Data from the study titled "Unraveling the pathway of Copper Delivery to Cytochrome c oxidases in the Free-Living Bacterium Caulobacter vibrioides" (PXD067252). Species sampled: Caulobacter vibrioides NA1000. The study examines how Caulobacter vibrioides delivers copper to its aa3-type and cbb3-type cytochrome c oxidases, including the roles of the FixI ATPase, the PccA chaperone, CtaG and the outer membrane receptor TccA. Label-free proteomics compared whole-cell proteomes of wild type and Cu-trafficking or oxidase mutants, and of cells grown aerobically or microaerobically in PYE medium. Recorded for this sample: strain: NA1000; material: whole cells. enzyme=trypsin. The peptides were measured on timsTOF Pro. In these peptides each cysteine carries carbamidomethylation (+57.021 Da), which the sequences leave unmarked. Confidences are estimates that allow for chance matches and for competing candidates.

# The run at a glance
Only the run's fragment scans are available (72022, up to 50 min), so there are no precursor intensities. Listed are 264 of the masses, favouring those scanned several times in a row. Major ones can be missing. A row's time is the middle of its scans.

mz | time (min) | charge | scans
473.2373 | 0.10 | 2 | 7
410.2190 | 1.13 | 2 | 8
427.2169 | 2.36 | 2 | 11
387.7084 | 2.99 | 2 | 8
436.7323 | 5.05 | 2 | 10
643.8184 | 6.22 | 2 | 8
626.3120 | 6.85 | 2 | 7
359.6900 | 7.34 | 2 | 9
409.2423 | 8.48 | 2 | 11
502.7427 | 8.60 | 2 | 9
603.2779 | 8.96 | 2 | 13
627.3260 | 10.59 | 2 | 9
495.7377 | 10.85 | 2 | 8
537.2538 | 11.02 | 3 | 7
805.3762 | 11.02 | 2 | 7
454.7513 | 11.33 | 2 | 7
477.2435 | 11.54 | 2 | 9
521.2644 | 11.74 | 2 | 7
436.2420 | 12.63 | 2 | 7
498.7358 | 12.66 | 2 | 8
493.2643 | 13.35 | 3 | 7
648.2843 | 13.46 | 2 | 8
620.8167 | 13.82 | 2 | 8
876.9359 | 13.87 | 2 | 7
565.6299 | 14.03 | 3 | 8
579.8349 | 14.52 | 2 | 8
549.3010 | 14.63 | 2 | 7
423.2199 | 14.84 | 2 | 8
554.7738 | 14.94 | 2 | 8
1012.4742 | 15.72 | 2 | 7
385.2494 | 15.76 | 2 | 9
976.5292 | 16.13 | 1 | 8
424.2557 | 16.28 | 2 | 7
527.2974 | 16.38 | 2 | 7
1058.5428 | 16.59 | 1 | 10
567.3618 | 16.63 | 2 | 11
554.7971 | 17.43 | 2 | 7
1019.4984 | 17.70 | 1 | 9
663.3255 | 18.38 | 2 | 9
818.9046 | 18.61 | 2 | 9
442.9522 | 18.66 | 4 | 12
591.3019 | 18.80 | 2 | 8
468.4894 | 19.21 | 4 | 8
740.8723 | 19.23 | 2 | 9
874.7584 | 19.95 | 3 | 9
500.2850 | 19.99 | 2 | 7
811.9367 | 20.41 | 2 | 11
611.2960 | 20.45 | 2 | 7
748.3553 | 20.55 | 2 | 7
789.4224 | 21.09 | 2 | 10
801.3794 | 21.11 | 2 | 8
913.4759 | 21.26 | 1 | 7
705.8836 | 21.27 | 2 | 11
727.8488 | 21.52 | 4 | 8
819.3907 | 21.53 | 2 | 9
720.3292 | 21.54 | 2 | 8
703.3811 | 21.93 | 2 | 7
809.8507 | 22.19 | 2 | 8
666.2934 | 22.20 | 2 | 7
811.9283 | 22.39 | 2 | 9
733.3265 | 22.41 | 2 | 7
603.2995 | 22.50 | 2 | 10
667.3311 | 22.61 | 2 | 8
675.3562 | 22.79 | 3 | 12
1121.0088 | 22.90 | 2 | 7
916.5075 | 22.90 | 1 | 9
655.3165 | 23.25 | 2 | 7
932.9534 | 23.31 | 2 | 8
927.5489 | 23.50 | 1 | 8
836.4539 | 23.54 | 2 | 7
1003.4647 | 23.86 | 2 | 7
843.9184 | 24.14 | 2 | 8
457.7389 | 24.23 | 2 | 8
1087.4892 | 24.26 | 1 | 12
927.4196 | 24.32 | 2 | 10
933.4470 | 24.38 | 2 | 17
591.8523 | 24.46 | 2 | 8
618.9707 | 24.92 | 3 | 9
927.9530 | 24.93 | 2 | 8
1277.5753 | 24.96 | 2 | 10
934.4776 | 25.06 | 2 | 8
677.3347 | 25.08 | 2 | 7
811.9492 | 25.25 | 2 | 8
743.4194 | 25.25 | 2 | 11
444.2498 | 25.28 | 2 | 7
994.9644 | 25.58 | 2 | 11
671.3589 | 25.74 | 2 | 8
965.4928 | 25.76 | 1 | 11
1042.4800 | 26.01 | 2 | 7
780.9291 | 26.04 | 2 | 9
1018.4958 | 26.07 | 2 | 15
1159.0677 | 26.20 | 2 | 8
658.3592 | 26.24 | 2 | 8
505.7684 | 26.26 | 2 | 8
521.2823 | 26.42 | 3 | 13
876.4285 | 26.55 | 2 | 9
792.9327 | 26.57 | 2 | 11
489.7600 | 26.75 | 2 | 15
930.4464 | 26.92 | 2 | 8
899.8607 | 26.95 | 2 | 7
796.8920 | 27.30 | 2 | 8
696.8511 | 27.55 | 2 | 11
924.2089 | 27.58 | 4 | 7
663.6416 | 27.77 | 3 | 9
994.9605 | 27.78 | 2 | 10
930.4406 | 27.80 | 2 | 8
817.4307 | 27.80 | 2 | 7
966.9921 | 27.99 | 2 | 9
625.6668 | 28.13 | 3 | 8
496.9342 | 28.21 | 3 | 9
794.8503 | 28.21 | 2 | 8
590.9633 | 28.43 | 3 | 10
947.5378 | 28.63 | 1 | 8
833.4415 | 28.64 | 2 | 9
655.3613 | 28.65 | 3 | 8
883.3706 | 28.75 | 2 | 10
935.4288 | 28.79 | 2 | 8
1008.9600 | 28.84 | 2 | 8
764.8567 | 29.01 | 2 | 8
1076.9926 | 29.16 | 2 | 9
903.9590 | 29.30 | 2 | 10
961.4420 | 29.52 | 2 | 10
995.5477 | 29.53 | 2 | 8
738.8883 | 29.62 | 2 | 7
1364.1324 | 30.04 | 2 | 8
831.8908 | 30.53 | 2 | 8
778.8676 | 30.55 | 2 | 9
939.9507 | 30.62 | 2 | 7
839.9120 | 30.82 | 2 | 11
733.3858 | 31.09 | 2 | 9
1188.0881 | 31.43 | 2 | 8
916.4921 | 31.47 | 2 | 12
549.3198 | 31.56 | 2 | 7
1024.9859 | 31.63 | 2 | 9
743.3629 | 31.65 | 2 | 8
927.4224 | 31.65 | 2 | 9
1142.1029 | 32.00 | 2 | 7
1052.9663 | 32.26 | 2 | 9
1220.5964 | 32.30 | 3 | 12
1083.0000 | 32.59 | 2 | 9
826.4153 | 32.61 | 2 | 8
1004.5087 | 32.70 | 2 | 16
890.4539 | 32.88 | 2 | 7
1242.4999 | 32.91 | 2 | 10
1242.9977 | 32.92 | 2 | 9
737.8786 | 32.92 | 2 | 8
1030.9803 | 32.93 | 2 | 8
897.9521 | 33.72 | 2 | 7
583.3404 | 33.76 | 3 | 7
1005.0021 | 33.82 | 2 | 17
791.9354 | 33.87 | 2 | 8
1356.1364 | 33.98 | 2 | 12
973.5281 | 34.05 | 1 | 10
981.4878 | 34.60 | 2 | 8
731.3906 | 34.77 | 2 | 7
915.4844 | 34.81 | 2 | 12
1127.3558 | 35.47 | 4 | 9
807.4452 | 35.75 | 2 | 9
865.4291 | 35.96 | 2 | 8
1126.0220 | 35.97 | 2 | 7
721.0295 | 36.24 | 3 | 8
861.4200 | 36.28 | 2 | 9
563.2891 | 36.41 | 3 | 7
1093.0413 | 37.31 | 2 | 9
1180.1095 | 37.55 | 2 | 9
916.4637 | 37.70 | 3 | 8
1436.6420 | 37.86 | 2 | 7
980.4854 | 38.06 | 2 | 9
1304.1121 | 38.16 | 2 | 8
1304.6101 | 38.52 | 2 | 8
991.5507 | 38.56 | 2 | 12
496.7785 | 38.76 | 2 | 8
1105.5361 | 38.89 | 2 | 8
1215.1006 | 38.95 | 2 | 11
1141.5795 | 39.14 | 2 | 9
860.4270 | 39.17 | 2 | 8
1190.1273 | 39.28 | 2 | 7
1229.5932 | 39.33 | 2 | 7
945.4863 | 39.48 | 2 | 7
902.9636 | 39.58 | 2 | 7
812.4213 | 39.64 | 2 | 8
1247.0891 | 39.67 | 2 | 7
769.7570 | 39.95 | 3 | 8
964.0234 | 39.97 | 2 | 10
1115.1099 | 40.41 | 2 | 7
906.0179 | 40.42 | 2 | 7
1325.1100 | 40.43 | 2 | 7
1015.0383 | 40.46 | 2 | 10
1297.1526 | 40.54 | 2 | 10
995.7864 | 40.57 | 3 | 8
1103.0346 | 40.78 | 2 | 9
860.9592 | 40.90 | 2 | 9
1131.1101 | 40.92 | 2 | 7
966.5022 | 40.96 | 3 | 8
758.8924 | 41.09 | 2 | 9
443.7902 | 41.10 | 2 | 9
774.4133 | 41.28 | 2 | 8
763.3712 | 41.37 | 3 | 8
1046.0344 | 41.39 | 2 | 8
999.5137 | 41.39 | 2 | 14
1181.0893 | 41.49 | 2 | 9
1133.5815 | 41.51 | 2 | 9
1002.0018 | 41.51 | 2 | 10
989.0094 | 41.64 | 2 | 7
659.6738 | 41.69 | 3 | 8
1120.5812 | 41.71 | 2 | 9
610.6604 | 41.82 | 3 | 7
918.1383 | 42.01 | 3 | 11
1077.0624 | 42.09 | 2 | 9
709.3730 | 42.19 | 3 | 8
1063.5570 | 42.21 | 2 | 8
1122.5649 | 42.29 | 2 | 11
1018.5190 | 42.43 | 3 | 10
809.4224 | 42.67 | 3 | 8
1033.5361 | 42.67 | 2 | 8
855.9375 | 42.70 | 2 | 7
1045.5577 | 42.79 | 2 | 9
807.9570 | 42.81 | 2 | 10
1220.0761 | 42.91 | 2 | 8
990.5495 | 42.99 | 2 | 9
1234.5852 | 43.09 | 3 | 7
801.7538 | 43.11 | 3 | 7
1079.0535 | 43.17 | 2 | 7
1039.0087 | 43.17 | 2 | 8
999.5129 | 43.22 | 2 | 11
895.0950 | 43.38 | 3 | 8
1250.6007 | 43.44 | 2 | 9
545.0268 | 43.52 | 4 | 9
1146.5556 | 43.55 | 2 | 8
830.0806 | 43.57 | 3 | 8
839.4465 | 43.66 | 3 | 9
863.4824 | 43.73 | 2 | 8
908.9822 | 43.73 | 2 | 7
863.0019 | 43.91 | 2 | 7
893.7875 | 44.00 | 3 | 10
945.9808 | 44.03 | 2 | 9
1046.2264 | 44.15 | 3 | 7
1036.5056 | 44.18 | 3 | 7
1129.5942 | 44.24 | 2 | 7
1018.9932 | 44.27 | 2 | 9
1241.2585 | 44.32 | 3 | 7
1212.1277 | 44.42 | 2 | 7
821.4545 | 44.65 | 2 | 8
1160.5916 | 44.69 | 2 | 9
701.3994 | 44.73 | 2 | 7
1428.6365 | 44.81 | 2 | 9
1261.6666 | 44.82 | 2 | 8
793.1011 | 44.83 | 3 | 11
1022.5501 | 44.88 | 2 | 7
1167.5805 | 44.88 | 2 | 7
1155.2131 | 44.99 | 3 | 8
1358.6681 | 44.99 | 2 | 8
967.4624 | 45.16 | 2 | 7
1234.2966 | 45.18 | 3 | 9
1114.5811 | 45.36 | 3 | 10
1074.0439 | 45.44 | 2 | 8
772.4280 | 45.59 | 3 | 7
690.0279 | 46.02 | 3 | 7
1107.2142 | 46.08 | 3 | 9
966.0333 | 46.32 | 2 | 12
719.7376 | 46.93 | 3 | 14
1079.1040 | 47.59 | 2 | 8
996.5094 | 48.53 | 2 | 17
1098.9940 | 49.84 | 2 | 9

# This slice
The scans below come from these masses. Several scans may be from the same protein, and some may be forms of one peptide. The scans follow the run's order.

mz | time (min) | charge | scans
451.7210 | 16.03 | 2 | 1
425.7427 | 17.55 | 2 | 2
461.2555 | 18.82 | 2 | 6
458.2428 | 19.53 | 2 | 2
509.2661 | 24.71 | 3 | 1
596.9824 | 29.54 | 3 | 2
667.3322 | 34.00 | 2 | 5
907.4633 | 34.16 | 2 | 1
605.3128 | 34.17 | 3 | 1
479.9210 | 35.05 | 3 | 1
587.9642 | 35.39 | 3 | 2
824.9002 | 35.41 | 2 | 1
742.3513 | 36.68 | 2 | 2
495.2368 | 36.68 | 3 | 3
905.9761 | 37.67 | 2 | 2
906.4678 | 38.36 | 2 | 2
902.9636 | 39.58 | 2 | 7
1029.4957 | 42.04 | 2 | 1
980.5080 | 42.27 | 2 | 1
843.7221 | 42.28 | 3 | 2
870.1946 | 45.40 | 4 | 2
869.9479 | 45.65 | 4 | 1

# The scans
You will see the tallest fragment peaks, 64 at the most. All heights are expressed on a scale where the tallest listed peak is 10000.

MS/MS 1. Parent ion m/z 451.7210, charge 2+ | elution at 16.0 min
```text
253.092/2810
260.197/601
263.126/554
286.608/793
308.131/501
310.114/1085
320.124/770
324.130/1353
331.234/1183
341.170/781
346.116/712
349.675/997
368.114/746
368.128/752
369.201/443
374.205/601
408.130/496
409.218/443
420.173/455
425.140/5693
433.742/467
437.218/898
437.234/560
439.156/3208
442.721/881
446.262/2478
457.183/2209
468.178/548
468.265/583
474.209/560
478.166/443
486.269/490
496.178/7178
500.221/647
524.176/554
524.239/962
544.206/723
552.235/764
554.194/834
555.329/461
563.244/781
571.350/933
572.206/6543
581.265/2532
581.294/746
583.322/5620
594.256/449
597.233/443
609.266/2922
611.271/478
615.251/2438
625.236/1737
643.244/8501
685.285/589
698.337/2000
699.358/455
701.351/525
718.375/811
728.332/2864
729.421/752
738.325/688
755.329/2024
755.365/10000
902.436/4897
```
Top candidate: FGDHDAIK
Assignment confidence: 0.99
Marked peaks: 260.197 y2 | 331.234 y3 | 446.262 y4 | 583.322 y5 | 698.337 y6 | 349.675 y6++ | 755.365 y7 | 320.124 b3 | 457.183 b4 | 572.206 b5 | 286.608 b5++ | 643.244 b6 | 341.170 y6-NH3++ | 554.194 b5-H2O | 625.236 b6-H2O | 738.325 b7-H2O | 615.251 a6 | 442.721 precursor-H2O++ | 902.436 precursor | 253.092 int. DH | 310.114 int. GDH | 324.130 int. HDA | 425.140 int. GDHD | 439.156 int. DHDA

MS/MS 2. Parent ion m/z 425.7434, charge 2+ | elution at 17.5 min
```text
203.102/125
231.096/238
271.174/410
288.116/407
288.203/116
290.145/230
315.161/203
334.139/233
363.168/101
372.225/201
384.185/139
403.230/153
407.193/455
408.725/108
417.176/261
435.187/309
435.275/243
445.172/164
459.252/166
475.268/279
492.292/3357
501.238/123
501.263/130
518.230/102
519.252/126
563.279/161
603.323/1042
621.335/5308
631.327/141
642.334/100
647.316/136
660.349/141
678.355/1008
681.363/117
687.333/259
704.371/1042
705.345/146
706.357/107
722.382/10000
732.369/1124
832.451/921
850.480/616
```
Top candidate: KTEGFIR
Assignment confidence: 0.99
Marked peaks: 288.203 y2 | 435.275 y3 | 492.292 y4 | 621.335 y5 | 722.382 y6 | 563.279 b5 | 271.174 y2-NH3 | 475.268 y4-NH3 | 603.323 y5-H2O | 704.371 y6-H2O | 850.480 precursor | 203.102 int. TE-CO | 231.096 int. TE | 288.116 int. TEG | 334.139 int. EGF | 435.187 int. TEGF

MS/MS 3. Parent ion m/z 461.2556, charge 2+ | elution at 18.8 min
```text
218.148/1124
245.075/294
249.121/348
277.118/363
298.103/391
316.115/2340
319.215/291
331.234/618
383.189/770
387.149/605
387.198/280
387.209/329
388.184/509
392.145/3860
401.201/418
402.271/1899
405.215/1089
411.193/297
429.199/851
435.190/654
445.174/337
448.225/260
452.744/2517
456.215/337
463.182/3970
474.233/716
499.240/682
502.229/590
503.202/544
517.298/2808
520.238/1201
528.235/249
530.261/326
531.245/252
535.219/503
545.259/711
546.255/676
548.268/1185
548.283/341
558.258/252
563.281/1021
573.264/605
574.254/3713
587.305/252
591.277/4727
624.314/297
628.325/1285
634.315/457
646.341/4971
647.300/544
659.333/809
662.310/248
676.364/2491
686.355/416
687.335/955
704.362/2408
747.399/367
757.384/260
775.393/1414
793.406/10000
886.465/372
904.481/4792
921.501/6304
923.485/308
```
Top candidate: KFEDAIAK
Assignment confidence: 0.99
Marked peaks: 218.148 y2 | 331.234 y3 | 402.271 y4 | 517.298 y5 | 646.341 y6 | 793.406 y7 | 405.215 b3 | 520.238 b4 | 591.277 b5 | 704.362 b6 | 775.393 b7 | 628.325 y6-H2O | 387.198 b3-H2O | 388.184 b3-NH3 | 502.229 b4-H2O | 573.264 b5-H2O | 574.254 b5-NH3 | 686.355 b6-H2O | 687.335 b6-NH3 | 757.384 b7-H2O | 563.281 a5 | 676.364 a6 | 747.399 a7 | 452.744 precursor-NH3++ | 921.501 precursor | 245.075 int. ED | 249.121 int. FE-CO | 277.118 int. FE | 298.103 int. EDA-H2O | 316.115 int. EDA | 392.145 int. FED | 429.199 int. EDAI | 463.182 int. FEDA

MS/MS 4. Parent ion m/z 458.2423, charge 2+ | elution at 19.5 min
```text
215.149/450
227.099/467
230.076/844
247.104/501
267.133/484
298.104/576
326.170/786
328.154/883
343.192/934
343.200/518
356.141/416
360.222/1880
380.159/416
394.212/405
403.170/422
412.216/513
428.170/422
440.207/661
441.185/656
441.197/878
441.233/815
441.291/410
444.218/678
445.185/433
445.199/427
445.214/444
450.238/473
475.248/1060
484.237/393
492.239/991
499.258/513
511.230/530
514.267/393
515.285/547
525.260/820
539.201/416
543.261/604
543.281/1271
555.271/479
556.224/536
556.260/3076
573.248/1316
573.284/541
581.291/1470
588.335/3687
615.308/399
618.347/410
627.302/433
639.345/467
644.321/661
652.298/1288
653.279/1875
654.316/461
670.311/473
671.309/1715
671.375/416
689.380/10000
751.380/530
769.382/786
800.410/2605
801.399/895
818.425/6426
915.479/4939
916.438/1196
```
Top candidate: PETLDNVK
Assignment confidence: 0.99
Marked peaks: 360.222 y3 | 475.248 y4 | 588.335 y5 | 689.380 y6 | 818.425 y7 | 227.099 b2 | 328.154 b3 | 441.233 b4 | 556.260 b5 | 670.311 b6 | 769.382 b7 | 343.200 y3-NH3 | 671.375 y6-H2O | 800.410 y7-H2O | 801.399 y7-NH3 | 652.298 b6-H2O | 653.279 b6-NH3 | 915.479 precursor | 230.076 int. DN

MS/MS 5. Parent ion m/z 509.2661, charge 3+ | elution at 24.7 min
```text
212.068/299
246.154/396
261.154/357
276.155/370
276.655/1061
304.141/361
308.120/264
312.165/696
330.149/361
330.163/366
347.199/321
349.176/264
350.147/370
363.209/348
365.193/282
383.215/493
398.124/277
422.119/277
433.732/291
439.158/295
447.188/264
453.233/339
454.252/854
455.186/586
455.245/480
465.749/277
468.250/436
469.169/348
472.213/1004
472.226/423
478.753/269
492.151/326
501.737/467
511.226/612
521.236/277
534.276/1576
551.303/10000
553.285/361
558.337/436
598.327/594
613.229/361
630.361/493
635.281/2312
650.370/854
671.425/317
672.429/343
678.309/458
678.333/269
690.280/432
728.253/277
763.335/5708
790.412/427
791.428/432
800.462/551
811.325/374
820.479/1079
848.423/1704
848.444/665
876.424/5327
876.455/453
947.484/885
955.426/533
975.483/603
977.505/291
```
Top candidate: RAEDYAGLVPAHAR
Assignment confidence: 0.99
Marked peaks: 246.154 y2 | 383.215 y3 | 454.252 y4 | 551.303 y5 | 276.155 y5++ | 650.370 y6 | 820.479 y8 | 472.213 b4 | 635.281 b5 | 763.335 b7 | 876.424 b8 | 975.483 b9 | 534.276 y5-NH3 | 455.186 b4-NH3 | 848.423 a8

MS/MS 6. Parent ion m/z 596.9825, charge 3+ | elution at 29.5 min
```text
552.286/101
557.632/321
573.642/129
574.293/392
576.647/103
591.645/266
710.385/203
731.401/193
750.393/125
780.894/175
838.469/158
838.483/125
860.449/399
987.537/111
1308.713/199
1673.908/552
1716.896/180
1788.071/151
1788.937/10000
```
Top candidate: DRRPELYTALSSGRPA
Assignment confidence: 0.60
Marked peaks: 574.293 y6 | 1673.908 y15 | 750.393 b6-NH3 | 1788.937 precursor

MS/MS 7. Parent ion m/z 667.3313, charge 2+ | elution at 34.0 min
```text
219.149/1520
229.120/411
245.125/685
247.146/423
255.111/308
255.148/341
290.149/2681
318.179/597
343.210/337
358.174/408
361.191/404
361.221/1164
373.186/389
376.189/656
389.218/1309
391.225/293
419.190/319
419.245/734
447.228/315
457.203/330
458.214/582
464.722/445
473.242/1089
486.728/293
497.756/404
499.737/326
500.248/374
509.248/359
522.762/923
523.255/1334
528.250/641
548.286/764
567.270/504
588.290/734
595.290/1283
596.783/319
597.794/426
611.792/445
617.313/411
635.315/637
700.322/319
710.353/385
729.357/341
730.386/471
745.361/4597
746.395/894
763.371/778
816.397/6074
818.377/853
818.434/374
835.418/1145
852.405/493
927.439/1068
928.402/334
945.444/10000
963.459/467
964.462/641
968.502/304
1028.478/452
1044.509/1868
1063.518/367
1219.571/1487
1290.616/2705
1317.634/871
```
Top candidate: none found

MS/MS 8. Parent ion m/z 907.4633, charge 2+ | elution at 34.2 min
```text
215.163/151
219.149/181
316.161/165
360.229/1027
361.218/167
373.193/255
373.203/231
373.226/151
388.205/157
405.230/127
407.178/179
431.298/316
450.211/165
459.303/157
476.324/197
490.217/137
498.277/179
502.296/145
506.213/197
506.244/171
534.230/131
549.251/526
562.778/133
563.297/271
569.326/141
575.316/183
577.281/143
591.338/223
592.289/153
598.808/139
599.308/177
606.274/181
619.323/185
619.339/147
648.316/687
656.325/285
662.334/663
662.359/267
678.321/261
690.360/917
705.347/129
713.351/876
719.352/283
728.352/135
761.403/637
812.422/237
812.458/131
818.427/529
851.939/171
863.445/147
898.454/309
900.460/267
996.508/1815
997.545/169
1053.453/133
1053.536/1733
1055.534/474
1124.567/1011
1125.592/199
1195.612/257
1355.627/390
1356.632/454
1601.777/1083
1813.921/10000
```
Top candidate: IVFVCAAGPSVGGGHVMR
Assignment confidence: 0.99
Marked peaks: 405.230 y3 | 599.308 y5 | 656.325 y6 | 713.351 y7 | 812.422 y8 | 996.508 y10 | 1053.536 y11 | 1124.567 y12 | 562.778 y12++ | 1195.612 y13 | 1355.627 y14 | 678.321 y14++ | 1601.777 y16 | 360.229 b3 | 459.303 b4 | 619.323 b5 | 690.360 b6 | 761.403 b7 | 818.427 b8 | 705.347 b15++ | 388.205 y3-NH3 | 719.352 y15-NH3++ | 591.338 a5 | 898.454 precursor-H2O++ | 1813.921 precursor | 407.178 int. FVC | 506.244 int. VFVC | 1356.632 y14 iso1

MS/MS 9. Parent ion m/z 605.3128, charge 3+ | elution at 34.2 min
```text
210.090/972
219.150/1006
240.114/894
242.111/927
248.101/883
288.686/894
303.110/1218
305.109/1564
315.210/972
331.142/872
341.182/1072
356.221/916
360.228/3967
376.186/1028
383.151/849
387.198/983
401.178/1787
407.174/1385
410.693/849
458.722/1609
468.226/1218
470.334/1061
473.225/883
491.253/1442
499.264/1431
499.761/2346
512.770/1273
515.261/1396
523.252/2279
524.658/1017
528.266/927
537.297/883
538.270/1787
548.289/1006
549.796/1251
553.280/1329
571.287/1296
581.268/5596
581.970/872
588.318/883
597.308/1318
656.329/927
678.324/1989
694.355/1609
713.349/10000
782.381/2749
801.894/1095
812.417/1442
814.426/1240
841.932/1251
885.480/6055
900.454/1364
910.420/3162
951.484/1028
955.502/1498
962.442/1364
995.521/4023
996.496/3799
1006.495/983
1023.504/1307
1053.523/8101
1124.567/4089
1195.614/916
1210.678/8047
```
Same neutral mass as scan 8, at another charge and at about the same time. Recurring here: that scan's b3, y6, y7, y8, y10, y11, y12 and y14++.
Top candidate: IVFVCAAGPSVGGGHVMR
Assignment confidence: 0.99
Marked peaks: 656.329 y6 | 713.349 y7 | 812.417 y8 | 996.496 y10 | 1053.523 y11 | 1124.567 y12 | 678.324 y14++ | 360.228 b3 | 242.111 int. GPS | 303.110 int. CAA | 331.142 int. VCA | 341.182 int. GPSV | 407.174 int. FVC

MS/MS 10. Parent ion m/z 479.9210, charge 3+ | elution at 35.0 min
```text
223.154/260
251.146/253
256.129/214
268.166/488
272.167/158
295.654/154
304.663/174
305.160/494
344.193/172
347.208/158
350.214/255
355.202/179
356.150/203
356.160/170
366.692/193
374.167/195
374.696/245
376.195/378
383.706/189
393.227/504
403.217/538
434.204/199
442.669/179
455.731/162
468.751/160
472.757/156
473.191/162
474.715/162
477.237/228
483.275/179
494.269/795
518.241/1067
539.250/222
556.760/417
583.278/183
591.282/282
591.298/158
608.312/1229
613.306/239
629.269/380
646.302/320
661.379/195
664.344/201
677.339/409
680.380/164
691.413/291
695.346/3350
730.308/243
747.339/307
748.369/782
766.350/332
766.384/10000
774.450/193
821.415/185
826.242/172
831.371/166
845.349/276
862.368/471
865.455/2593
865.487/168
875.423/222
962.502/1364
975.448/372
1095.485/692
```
Top candidate: LVLHIDTQDMPR
Assignment confidence: 0.99
Marked peaks: 272.167 y2 | 403.217 y3 | 518.241 y4 | 646.302 y5 | 747.339 y6 | 862.368 y7 | 975.448 y8 | 556.760 y9++ | 613.306 y10++ | 691.413 b6 | 629.269 y5-NH3 | 730.308 y6-NH3 | 845.349 y7-NH3 | 1095.485 y9-NH3 | 223.154 b4-H2O++ | 774.450 b7-H2O

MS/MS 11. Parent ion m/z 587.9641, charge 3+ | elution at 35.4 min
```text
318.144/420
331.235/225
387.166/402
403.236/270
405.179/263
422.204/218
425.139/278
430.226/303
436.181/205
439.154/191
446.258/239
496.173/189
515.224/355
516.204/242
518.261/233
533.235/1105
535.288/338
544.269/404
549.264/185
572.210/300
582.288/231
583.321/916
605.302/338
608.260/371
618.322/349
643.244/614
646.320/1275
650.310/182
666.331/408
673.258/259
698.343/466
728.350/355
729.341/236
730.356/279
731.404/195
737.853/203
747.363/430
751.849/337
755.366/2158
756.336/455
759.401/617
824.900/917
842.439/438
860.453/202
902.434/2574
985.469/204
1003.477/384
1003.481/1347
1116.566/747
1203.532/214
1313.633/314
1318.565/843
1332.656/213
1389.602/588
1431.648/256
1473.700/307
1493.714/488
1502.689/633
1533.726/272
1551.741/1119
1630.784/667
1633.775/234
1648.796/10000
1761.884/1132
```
Relative to scan 1, this peptide measures about 859.44 Da heavier. Shared peaks include scan 1's y3, y4, y5, y6 and y7. Shifted by that mass: that scan's b5 to 1431.648 (b13 here), b6 to 1502.689 (b14 here).
Top candidate: LPGYSQLTFGDHDAIK
Assignment confidence: 0.99
Marked peaks: 331.235 y3 | 446.258 y4 | 583.321 y5 | 698.343 y6 | 755.366 y7 | 902.434 y8 | 1003.481 y9 | 1116.566 y10 | 666.331 y12++ | 1551.741 y14 | 1648.796 y15 | 824.900 y15++ | 518.261 b5 | 646.320 b6 | 759.401 b7 | 860.453 b8 | 1431.648 b13 | 1502.689 b14 | 751.849 b14++ | 985.469 y9-H2O | 1313.633 y12-H2O | 1533.726 y14-H2O | 1630.784 y15-H2O | 842.439 b8-H2O | 650.310 b12-NH3++ | 618.322 a6 | 731.404 a7 | 582.288 precursor-NH3+++ | 1761.884 precursor | 318.144 int. PGY | 405.179 int. PGYS | 425.139 int. GDHD | 430.226 int. SQLT | 436.181 int. GYSQ | 439.154 int. DHDA | 533.235 int. PGYSQ

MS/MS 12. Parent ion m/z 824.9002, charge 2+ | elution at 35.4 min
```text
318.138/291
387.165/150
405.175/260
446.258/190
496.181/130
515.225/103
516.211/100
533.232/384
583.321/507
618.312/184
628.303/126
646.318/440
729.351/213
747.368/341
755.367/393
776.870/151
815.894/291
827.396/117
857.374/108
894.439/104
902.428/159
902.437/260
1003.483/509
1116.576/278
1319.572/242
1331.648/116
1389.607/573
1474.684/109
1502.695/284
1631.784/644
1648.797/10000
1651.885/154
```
Compared with scan 11, the neutral mass is about 113.08 Da lighter. The peaks in common include that scan's y4, y5, y7, y8, y9 and y10. Shifted by that mass: that scan's b5 to 405.175 (b4 here), b6 to 533.232 (b5 here), b7 to 646.318 (b6 here), b8 to 747.368 (b7 here), b14 to 1389.607 (b13 here).
Top candidate: PGYSQLTFGDHDAIK
Assignment confidence: 0.99
Marked peaks: 446.258 y4 | 583.321 y5 | 755.367 y7 | 902.437 y8 | 1003.483 y9 | 1116.576 y10 | 1331.648 y12 | 405.175 b4 | 533.232 b5 | 646.318 b6 | 747.368 b7 | 894.439 b8 | 1389.607 b13 | 1502.695 b14 | 387.165 b4-H2O | 515.225 b5-H2O | 516.211 b5-NH3 | 628.303 b6-H2O | 729.351 b7-H2O | 815.894 precursor-H2O++ | 1648.797 precursor

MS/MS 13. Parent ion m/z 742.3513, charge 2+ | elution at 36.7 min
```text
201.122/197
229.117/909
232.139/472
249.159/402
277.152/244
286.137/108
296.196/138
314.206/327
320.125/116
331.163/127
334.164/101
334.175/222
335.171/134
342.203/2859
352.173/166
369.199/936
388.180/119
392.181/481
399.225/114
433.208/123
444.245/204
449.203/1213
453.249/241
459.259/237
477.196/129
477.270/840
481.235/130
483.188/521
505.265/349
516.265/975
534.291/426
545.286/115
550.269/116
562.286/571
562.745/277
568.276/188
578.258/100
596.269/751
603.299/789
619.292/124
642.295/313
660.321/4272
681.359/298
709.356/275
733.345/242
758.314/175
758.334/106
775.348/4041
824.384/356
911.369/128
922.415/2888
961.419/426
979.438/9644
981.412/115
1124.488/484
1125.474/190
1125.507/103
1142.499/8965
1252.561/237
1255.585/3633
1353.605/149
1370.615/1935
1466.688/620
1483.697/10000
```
Top candidate: IDIYGFDGSFHGR
Assignment confidence: 0.99
Marked peaks: 232.139 y2 | 369.199 y3 | 516.265 y4 | 603.299 y5 | 660.321 y6 | 775.348 y7 | 388.180 y7++ | 922.415 y8 | 979.438 y9 | 1142.499 y10 | 1255.585 y11 | 1370.615 y12 | 229.117 b2 | 342.203 b3 | 505.265 b4 | 562.286 b5 | 709.356 b6 | 824.384 b7 | 1252.561 b11 | 352.173 y3-NH3 | 758.314 y7-NH3 | 961.419 y9-H2O | 1124.488 y10-H2O | 1125.474 y10-NH3 | 562.745 y10-H2O++ | 619.292 y11-H2O++ | 201.122 a2 | 314.206 a3 | 477.270 a4 | 534.291 a5 | 681.359 a6 | 733.345 precursor-H2O++ | 1483.697 precursor | 320.125 int. GFD | 334.175 int. IYG | 392.181 int. DIY | 449.203 int. DIYG | 483.188 int. YGFD

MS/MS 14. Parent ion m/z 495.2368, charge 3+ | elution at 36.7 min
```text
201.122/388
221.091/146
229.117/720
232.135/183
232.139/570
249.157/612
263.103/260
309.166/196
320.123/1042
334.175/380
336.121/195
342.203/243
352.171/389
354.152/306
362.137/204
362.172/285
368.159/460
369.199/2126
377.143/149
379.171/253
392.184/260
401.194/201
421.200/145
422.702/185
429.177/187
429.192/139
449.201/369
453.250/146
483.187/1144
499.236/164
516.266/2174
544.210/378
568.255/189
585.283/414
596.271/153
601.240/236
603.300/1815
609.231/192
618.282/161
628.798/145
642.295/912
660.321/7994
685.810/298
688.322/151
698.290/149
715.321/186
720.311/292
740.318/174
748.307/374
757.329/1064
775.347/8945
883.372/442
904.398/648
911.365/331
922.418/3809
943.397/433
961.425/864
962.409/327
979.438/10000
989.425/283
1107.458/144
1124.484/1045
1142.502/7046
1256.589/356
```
Same neutral mass as scan 13, in a different charge state and at about the same time. The peaks in common include scan 13's y3, y4, y5, y6, y7, y8, y9 and y10.
Top candidate: IDIYGFDGSFHGR
Assignment confidence: 0.99
Marked peaks: 232.139 y2 | 369.199 y3 | 516.266 y4 | 603.300 y5 | 660.321 y6 | 775.347 y7 | 922.418 y8 | 979.438 y9 | 1142.502 y10 | 685.810 y12++ | 229.117 b2 | 342.203 b3 | 352.171 y3-NH3 | 499.236 y4-NH3 | 585.283 y5-H2O | 757.329 y7-H2O | 379.171 y7-H2O++ | 904.398 y8-H2O | 961.425 y9-H2O | 962.409 y9-NH3 | 1124.484 y10-H2O | 201.122 a2 | 221.091 int. YG | 263.103 int. FD | 320.123 int. GFD | 334.175 int. IYG | 368.159 int. YGF | 377.143 int. GFDG | 392.184 int. DIY | 449.201 int. DIYG | 483.187 int. YGFD

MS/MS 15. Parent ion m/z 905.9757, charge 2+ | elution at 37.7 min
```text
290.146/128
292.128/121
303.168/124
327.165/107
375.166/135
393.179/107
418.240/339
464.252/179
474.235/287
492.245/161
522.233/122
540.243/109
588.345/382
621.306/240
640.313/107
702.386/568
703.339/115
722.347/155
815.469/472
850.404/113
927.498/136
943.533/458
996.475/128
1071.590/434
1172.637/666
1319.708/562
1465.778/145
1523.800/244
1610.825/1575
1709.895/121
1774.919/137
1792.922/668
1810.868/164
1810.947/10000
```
Top candidate: TVSGFFTQQLNGLKDR
Assignment confidence: 0.99
Marked peaks: 290.146 y2 | 418.240 y3 | 588.345 y5 | 702.386 y6 | 815.469 y7 | 943.533 y8 | 1071.590 y9 | 1172.637 y10 | 1319.708 y11 | 1523.800 y13 | 1610.825 y14 | 1709.895 y15 | 492.245 b5 | 996.475 b9 | 327.165 b4-H2O | 474.235 b5-H2O | 621.306 b6-H2O | 722.347 b7-H2O | 850.404 b8-H2O | 464.252 a5 | 1810.947 precursor | 292.128 int. SGF

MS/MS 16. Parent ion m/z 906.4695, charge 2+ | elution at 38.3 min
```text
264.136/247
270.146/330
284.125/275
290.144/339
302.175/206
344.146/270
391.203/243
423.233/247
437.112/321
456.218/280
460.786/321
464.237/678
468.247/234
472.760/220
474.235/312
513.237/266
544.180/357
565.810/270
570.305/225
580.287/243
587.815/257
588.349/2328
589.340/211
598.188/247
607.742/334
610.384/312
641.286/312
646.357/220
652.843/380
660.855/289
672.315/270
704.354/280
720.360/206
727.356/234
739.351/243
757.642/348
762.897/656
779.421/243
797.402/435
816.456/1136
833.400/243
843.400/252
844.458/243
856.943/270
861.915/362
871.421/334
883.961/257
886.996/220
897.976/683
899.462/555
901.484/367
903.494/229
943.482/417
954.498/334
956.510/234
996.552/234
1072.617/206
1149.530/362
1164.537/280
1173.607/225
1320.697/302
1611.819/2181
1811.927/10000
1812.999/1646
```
Against scan 15, this peptide measures about 0.99 Da heavier. The peaks in common include scan 15's y2 and y5. Shifted by that mass: scan 15's y7 to 816.456, y10 to 1173.607, y11 to 1320.697, y14 to 1611.819.
Top candidate: TVSGFFTQQLN(+0.98)GLKDR
Assignment confidence: 0.98
Marked peaks: 290.144 y2 | 588.349 y5 | 816.456 y7 | 472.760 y8++ | 1173.607 y10 | 1320.697 y11 | 660.855 y11++ | 762.897 y13++ | 1611.819 y14 | 797.402 y14-H2O++ | 270.146 b3-H2O | 474.235 b5-H2O | 1811.927 precursor

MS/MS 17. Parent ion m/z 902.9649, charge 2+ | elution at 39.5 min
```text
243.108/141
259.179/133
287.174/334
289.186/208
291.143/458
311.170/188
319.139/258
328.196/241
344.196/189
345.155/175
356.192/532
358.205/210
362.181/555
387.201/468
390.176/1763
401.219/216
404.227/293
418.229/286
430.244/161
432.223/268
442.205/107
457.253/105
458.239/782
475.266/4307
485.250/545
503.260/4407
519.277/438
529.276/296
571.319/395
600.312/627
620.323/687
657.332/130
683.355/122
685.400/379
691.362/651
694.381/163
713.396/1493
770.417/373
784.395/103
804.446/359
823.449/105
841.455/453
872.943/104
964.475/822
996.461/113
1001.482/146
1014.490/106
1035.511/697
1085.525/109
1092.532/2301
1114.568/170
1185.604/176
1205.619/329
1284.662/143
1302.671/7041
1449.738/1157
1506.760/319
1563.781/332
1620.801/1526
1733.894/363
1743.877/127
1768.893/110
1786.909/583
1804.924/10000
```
Top candidate: ALGGGFPIGACLATTEAAK
Assignment confidence: 0.99
Marked peaks: 289.186 y3 | 418.229 y4 | 519.277 y5 | 620.323 y6 | 691.362 y7 | 804.446 y8 | 964.475 y9 | 1035.511 y10 | 1092.532 y11 | 1205.619 y12 | 1302.671 y13 | 1449.738 y14 | 1506.760 y15 | 1563.781 y16 | 1620.801 y17 | 1733.894 y18 | 356.192 b5 | 503.260 b6 | 600.312 b7 | 713.396 b8 | 770.417 b9 | 841.455 b10 | 1001.482 b11 | 1114.568 b12 | 1185.604 b13 | 1284.662 y13-H2O | 485.250 b6-H2O | 823.449 b10-H2O | 328.196 a5 | 475.266 a6 | 685.400 a8 | 1804.924 precursor | 319.139 int. GGGF

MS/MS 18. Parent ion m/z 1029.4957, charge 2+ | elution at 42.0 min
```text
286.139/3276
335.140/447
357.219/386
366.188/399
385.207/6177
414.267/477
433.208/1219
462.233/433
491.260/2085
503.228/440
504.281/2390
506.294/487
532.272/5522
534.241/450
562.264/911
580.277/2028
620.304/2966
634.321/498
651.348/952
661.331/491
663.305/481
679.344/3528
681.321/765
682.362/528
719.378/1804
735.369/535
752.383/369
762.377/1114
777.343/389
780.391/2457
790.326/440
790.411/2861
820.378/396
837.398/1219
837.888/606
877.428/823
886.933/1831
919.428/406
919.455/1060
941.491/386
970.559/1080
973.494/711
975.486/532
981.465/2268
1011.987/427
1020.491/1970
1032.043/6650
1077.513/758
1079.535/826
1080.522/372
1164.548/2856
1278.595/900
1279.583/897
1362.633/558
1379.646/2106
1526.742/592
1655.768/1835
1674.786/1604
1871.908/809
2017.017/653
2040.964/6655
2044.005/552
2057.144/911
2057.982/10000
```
Top candidate: ADVVFFTNSGTEAVECALK
Assignment confidence: 0.99
Marked peaks: 491.260 y4 | 620.304 y5 | 719.378 y6 | 790.411 y7 | 919.455 y8 | 1020.491 y9 | 1077.513 y10 | 1164.548 y11 | 1278.595 y12 | 1379.646 y13 | 1526.742 y14 | 837.398 y15++ | 886.933 y16++ | 1871.908 y17 | 286.139 b3 | 385.207 b4 | 532.272 b5 | 679.344 b6 | 780.391 b7 | 981.465 b9 | 1362.633 y13-NH3 | 681.321 y13-H2O++ | 1655.768 y15-H2O | 661.331 b6-H2O | 762.377 b7-H2O | 504.281 a5 | 651.348 a6 | 2057.982 precursor

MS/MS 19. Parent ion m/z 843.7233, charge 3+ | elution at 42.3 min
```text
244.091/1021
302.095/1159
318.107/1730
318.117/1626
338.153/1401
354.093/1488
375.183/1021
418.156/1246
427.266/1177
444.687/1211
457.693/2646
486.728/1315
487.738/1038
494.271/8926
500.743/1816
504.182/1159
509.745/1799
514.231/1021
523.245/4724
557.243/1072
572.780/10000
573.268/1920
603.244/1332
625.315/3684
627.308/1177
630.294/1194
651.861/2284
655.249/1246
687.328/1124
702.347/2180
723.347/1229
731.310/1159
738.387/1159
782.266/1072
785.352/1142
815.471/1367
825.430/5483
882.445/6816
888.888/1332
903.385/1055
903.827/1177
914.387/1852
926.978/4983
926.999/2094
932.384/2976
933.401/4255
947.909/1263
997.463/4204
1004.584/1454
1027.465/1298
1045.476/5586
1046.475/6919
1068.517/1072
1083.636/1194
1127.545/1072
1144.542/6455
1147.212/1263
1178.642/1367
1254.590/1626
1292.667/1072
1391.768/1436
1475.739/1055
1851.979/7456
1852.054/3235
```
Top candidate: EGPHYFNSLVMADADGSLMGVYR
Assignment confidence: 0.99
Marked peaks: 494.271 y4 | 625.315 y5 | 738.387 y6 | 825.430 y7 | 882.445 y8 | 997.463 y9 | 1068.517 y10 | 1254.590 y12 | 731.310 b6 | 932.384 b8 | 1045.476 b9 | 523.245 b9++ | 1144.542 b10 | 572.780 b10++ | 1046.475 y19-NH3++ | 914.387 b8-H2O | 457.693 b8-H2O++ | 1027.465 b9-H2O | 514.231 b9-H2O++ | 244.091 int. ADG

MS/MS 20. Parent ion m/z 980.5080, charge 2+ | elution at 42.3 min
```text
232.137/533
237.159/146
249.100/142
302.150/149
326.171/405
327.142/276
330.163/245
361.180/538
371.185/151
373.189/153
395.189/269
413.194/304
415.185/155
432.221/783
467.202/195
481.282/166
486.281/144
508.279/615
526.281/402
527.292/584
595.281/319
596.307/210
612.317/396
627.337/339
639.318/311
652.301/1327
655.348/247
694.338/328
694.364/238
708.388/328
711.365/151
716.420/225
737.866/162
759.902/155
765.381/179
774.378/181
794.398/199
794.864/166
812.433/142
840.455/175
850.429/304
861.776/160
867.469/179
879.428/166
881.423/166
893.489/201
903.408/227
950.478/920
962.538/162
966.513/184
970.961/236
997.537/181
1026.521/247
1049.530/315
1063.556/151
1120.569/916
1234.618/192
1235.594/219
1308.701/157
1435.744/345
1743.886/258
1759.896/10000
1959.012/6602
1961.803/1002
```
Top candidate: TVPDISLNAVANLGYAEGR
Assignment confidence: 0.99
Marked peaks: 232.137 y2 | 361.180 y3 | 432.221 y4 | 595.281 y5 | 652.301 y6 | 765.381 y7 | 879.428 y8 | 950.478 y9 | 1049.530 y10 | 1120.569 y11 | 1234.618 y12 | 1759.896 y17 | 526.281 b5 | 840.455 b8 | 1308.701 b13 | 415.185 y4-NH3 | 395.189 b4-H2O | 508.279 b5-H2O | 708.388 b7-H2O | 893.489 b9-H2O | 326.171 int. PDI

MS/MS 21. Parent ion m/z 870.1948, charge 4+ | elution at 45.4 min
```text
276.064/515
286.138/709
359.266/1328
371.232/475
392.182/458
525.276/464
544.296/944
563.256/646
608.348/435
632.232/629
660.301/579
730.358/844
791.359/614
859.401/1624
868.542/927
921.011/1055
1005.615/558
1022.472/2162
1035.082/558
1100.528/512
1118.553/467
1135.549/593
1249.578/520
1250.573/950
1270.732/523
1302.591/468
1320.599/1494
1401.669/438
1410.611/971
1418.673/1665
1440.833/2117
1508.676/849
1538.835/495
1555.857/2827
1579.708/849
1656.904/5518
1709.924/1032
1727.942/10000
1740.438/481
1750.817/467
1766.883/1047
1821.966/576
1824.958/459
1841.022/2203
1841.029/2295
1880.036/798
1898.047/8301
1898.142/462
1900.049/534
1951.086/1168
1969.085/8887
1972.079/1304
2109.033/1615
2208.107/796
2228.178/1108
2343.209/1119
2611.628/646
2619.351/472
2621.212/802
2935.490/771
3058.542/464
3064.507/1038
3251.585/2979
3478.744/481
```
Top candidate: LISTEGEEYLDCVAGIATN(+0.98)GLGHAHPALVEVLK
Assignment confidence: 0.99
Marked peaks: 359.266 y3 | 868.542 y8 | 1005.615 y9 | 1270.732 y12 | 1440.833 y14 | 1555.857 y15 | 1656.904 y16 | 1727.942 y17 | 1841.029 y18 | 921.011 y18++ | 1898.047 y19 | 1969.085 y20 | 2228.178 y22 | 2343.209 y23 | 2619.351 y25 | 3251.585 y31 | 544.296 b5 | 730.358 b7 | 859.401 b8 | 1022.472 b9 | 1135.549 b10 | 1250.573 b11 | 1410.611 b12 | 1750.817 b16 | 1538.835 y15-NH3 | 1709.924 y17-H2O | 1880.036 y19-H2O | 1951.086 y20-H2O | 276.064 int. DC | 286.138 int. N(+0.98)GL | 392.182 int. YLD

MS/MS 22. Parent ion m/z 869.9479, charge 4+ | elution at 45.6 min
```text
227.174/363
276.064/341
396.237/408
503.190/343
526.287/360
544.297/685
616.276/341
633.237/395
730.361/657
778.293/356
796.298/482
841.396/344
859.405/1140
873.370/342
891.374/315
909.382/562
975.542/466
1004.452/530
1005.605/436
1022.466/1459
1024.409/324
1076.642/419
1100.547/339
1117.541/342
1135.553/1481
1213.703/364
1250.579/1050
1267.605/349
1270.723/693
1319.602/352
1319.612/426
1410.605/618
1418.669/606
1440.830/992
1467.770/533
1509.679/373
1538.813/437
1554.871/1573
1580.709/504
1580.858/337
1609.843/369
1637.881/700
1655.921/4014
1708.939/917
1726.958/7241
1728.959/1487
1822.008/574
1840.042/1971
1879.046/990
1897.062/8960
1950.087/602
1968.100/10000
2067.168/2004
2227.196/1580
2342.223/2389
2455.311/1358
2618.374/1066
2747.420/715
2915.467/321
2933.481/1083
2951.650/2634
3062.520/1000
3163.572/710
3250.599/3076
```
Compared with scan 21, the neutral mass is about 0.99 Da lighter. The peaks in common include scan 21's b8, b9, b10, b11, b12, y9, y12 and y14. Moved by the same mass: that scan's y15 to 1554.871, y16 to 1655.921, y17 to 1726.958, y18 to 1840.042, y19 to 1897.062.
Top candidate: LISTEGEEYLDCVAGIATNGLGHAHPALVEVLK
Assignment confidence: 0.99
Marked peaks: 1005.605 y9 | 1076.642 y10 | 1213.703 y11 | 1270.723 y12 | 1440.830 y14 | 1554.871 y15 | 1655.921 y16 | 1726.958 y17 | 1840.042 y18 | 1897.062 y19 | 1968.100 y20 | 2067.168 y21 | 2227.196 y22 | 2342.223 y23 | 2455.311 y24 | 2618.374 y25 | 2747.420 y26 | 2933.481 y28 | 3062.520 y29 | 3163.572 y30 | 3250.599 y31 | 227.174 b2 | 544.297 b5 | 730.361 b7 | 859.405 b8 | 1022.466 b9 | 1135.553 b10 | 1250.579 b11 | 1410.605 b12 | 1509.679 b13 | 1580.709 b14 | 1708.939 y17-H2O | 1879.046 y19-H2O | 1950.087 y20-H2O | 975.542 y20-H2O++ | 2915.467 y28-H2O | 526.287 b5-H2O | 841.396 b8-H2O | 1004.452 b9-H2O | 1117.541 b10-H2O | 276.064 int. DC

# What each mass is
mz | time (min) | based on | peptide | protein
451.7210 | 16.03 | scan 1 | FGDHDAIK | argD2
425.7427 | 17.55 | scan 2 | KTEGFIR | N-carbamoylputrescine amidase (A0A0H3C689)
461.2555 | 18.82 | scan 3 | KFEDAIAK | rpsT
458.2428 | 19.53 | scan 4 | PETLDNVK | argD2
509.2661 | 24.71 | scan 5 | RAEDYAGLVPAHAR | flmD
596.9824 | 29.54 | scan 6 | DRRPELYTALSSGRPA (uncertain) | N-carbamoylputrescine amidase (A0A0H3C689), if the peptide is right
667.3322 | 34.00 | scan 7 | unknown | -
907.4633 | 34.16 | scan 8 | IVFVCAAGPSVGGGHVMR | flmD
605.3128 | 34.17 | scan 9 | IVFVCAAGPSVGGGHVMR | flmD
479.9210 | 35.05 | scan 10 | LVLHIDTQDMPR | flmD
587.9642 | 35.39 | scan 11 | LPGYSQLTFGDHDAIK | argD2
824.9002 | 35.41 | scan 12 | PGYSQLTFGDHDAIK | argD2
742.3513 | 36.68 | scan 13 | IDIYGFDGSFHGR | argD2
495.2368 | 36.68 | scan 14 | IDIYGFDGSFHGR | argD2
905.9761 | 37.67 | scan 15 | TVSGFFTQQLNGLKDR | argD2
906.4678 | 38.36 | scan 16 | TVSGFFTQQLN(+0.98)GLKDR | argD2
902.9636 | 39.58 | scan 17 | ALGGGFPIGACLATTEAAK | argD2
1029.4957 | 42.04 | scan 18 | ADVVFFTNSGTEAVECALK | argD2
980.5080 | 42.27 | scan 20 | TVPDISLNAVANLGYAEGR | Dehydrogenase with MaoC-like domain/dehydrogenase with MaoC-like domain (A0A0H3CE00)
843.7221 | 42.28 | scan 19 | EGPHYFNSLVMADADGSLMGVYR | N-carbamoylputrescine amidase (A0A0H3C689)
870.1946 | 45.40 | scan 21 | LISTEGEEYLDCVAGIATN(+0.98)GLGHAHPALVEVLK | argD2
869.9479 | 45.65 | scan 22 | LISTEGEEYLDCVAGIATNGLGHAHPALVEVLK | argD2

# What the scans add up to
- Scans 1, 4, 11, 12, 13, 14, 15, 16, 17, 18, 21 and 22: 9 peptides of Acetylornithine aminotransferase 2 (argD2, Q9A652). These scans cover residues 33-65, 96-114, 129-141, 162-177, 255-273 and 304-327 of its 405 residues.
- Scans 2 and 19: 2 peptides of N-carbamoylputrescine amidase (CCNA_00212, A0A0H3C689). These scans cover residues 24-30 and 94-116 of its 292 residues. Scan 6 may belong here too.
- Scans 5, 8, 9 and 10: 3 peptides of SpsG-related polysaccharide biosynthesis protein (flmD, A0A0H3CDI2). These scans cover residues 5-22, 113-126 and 213-224 of its 329 residues.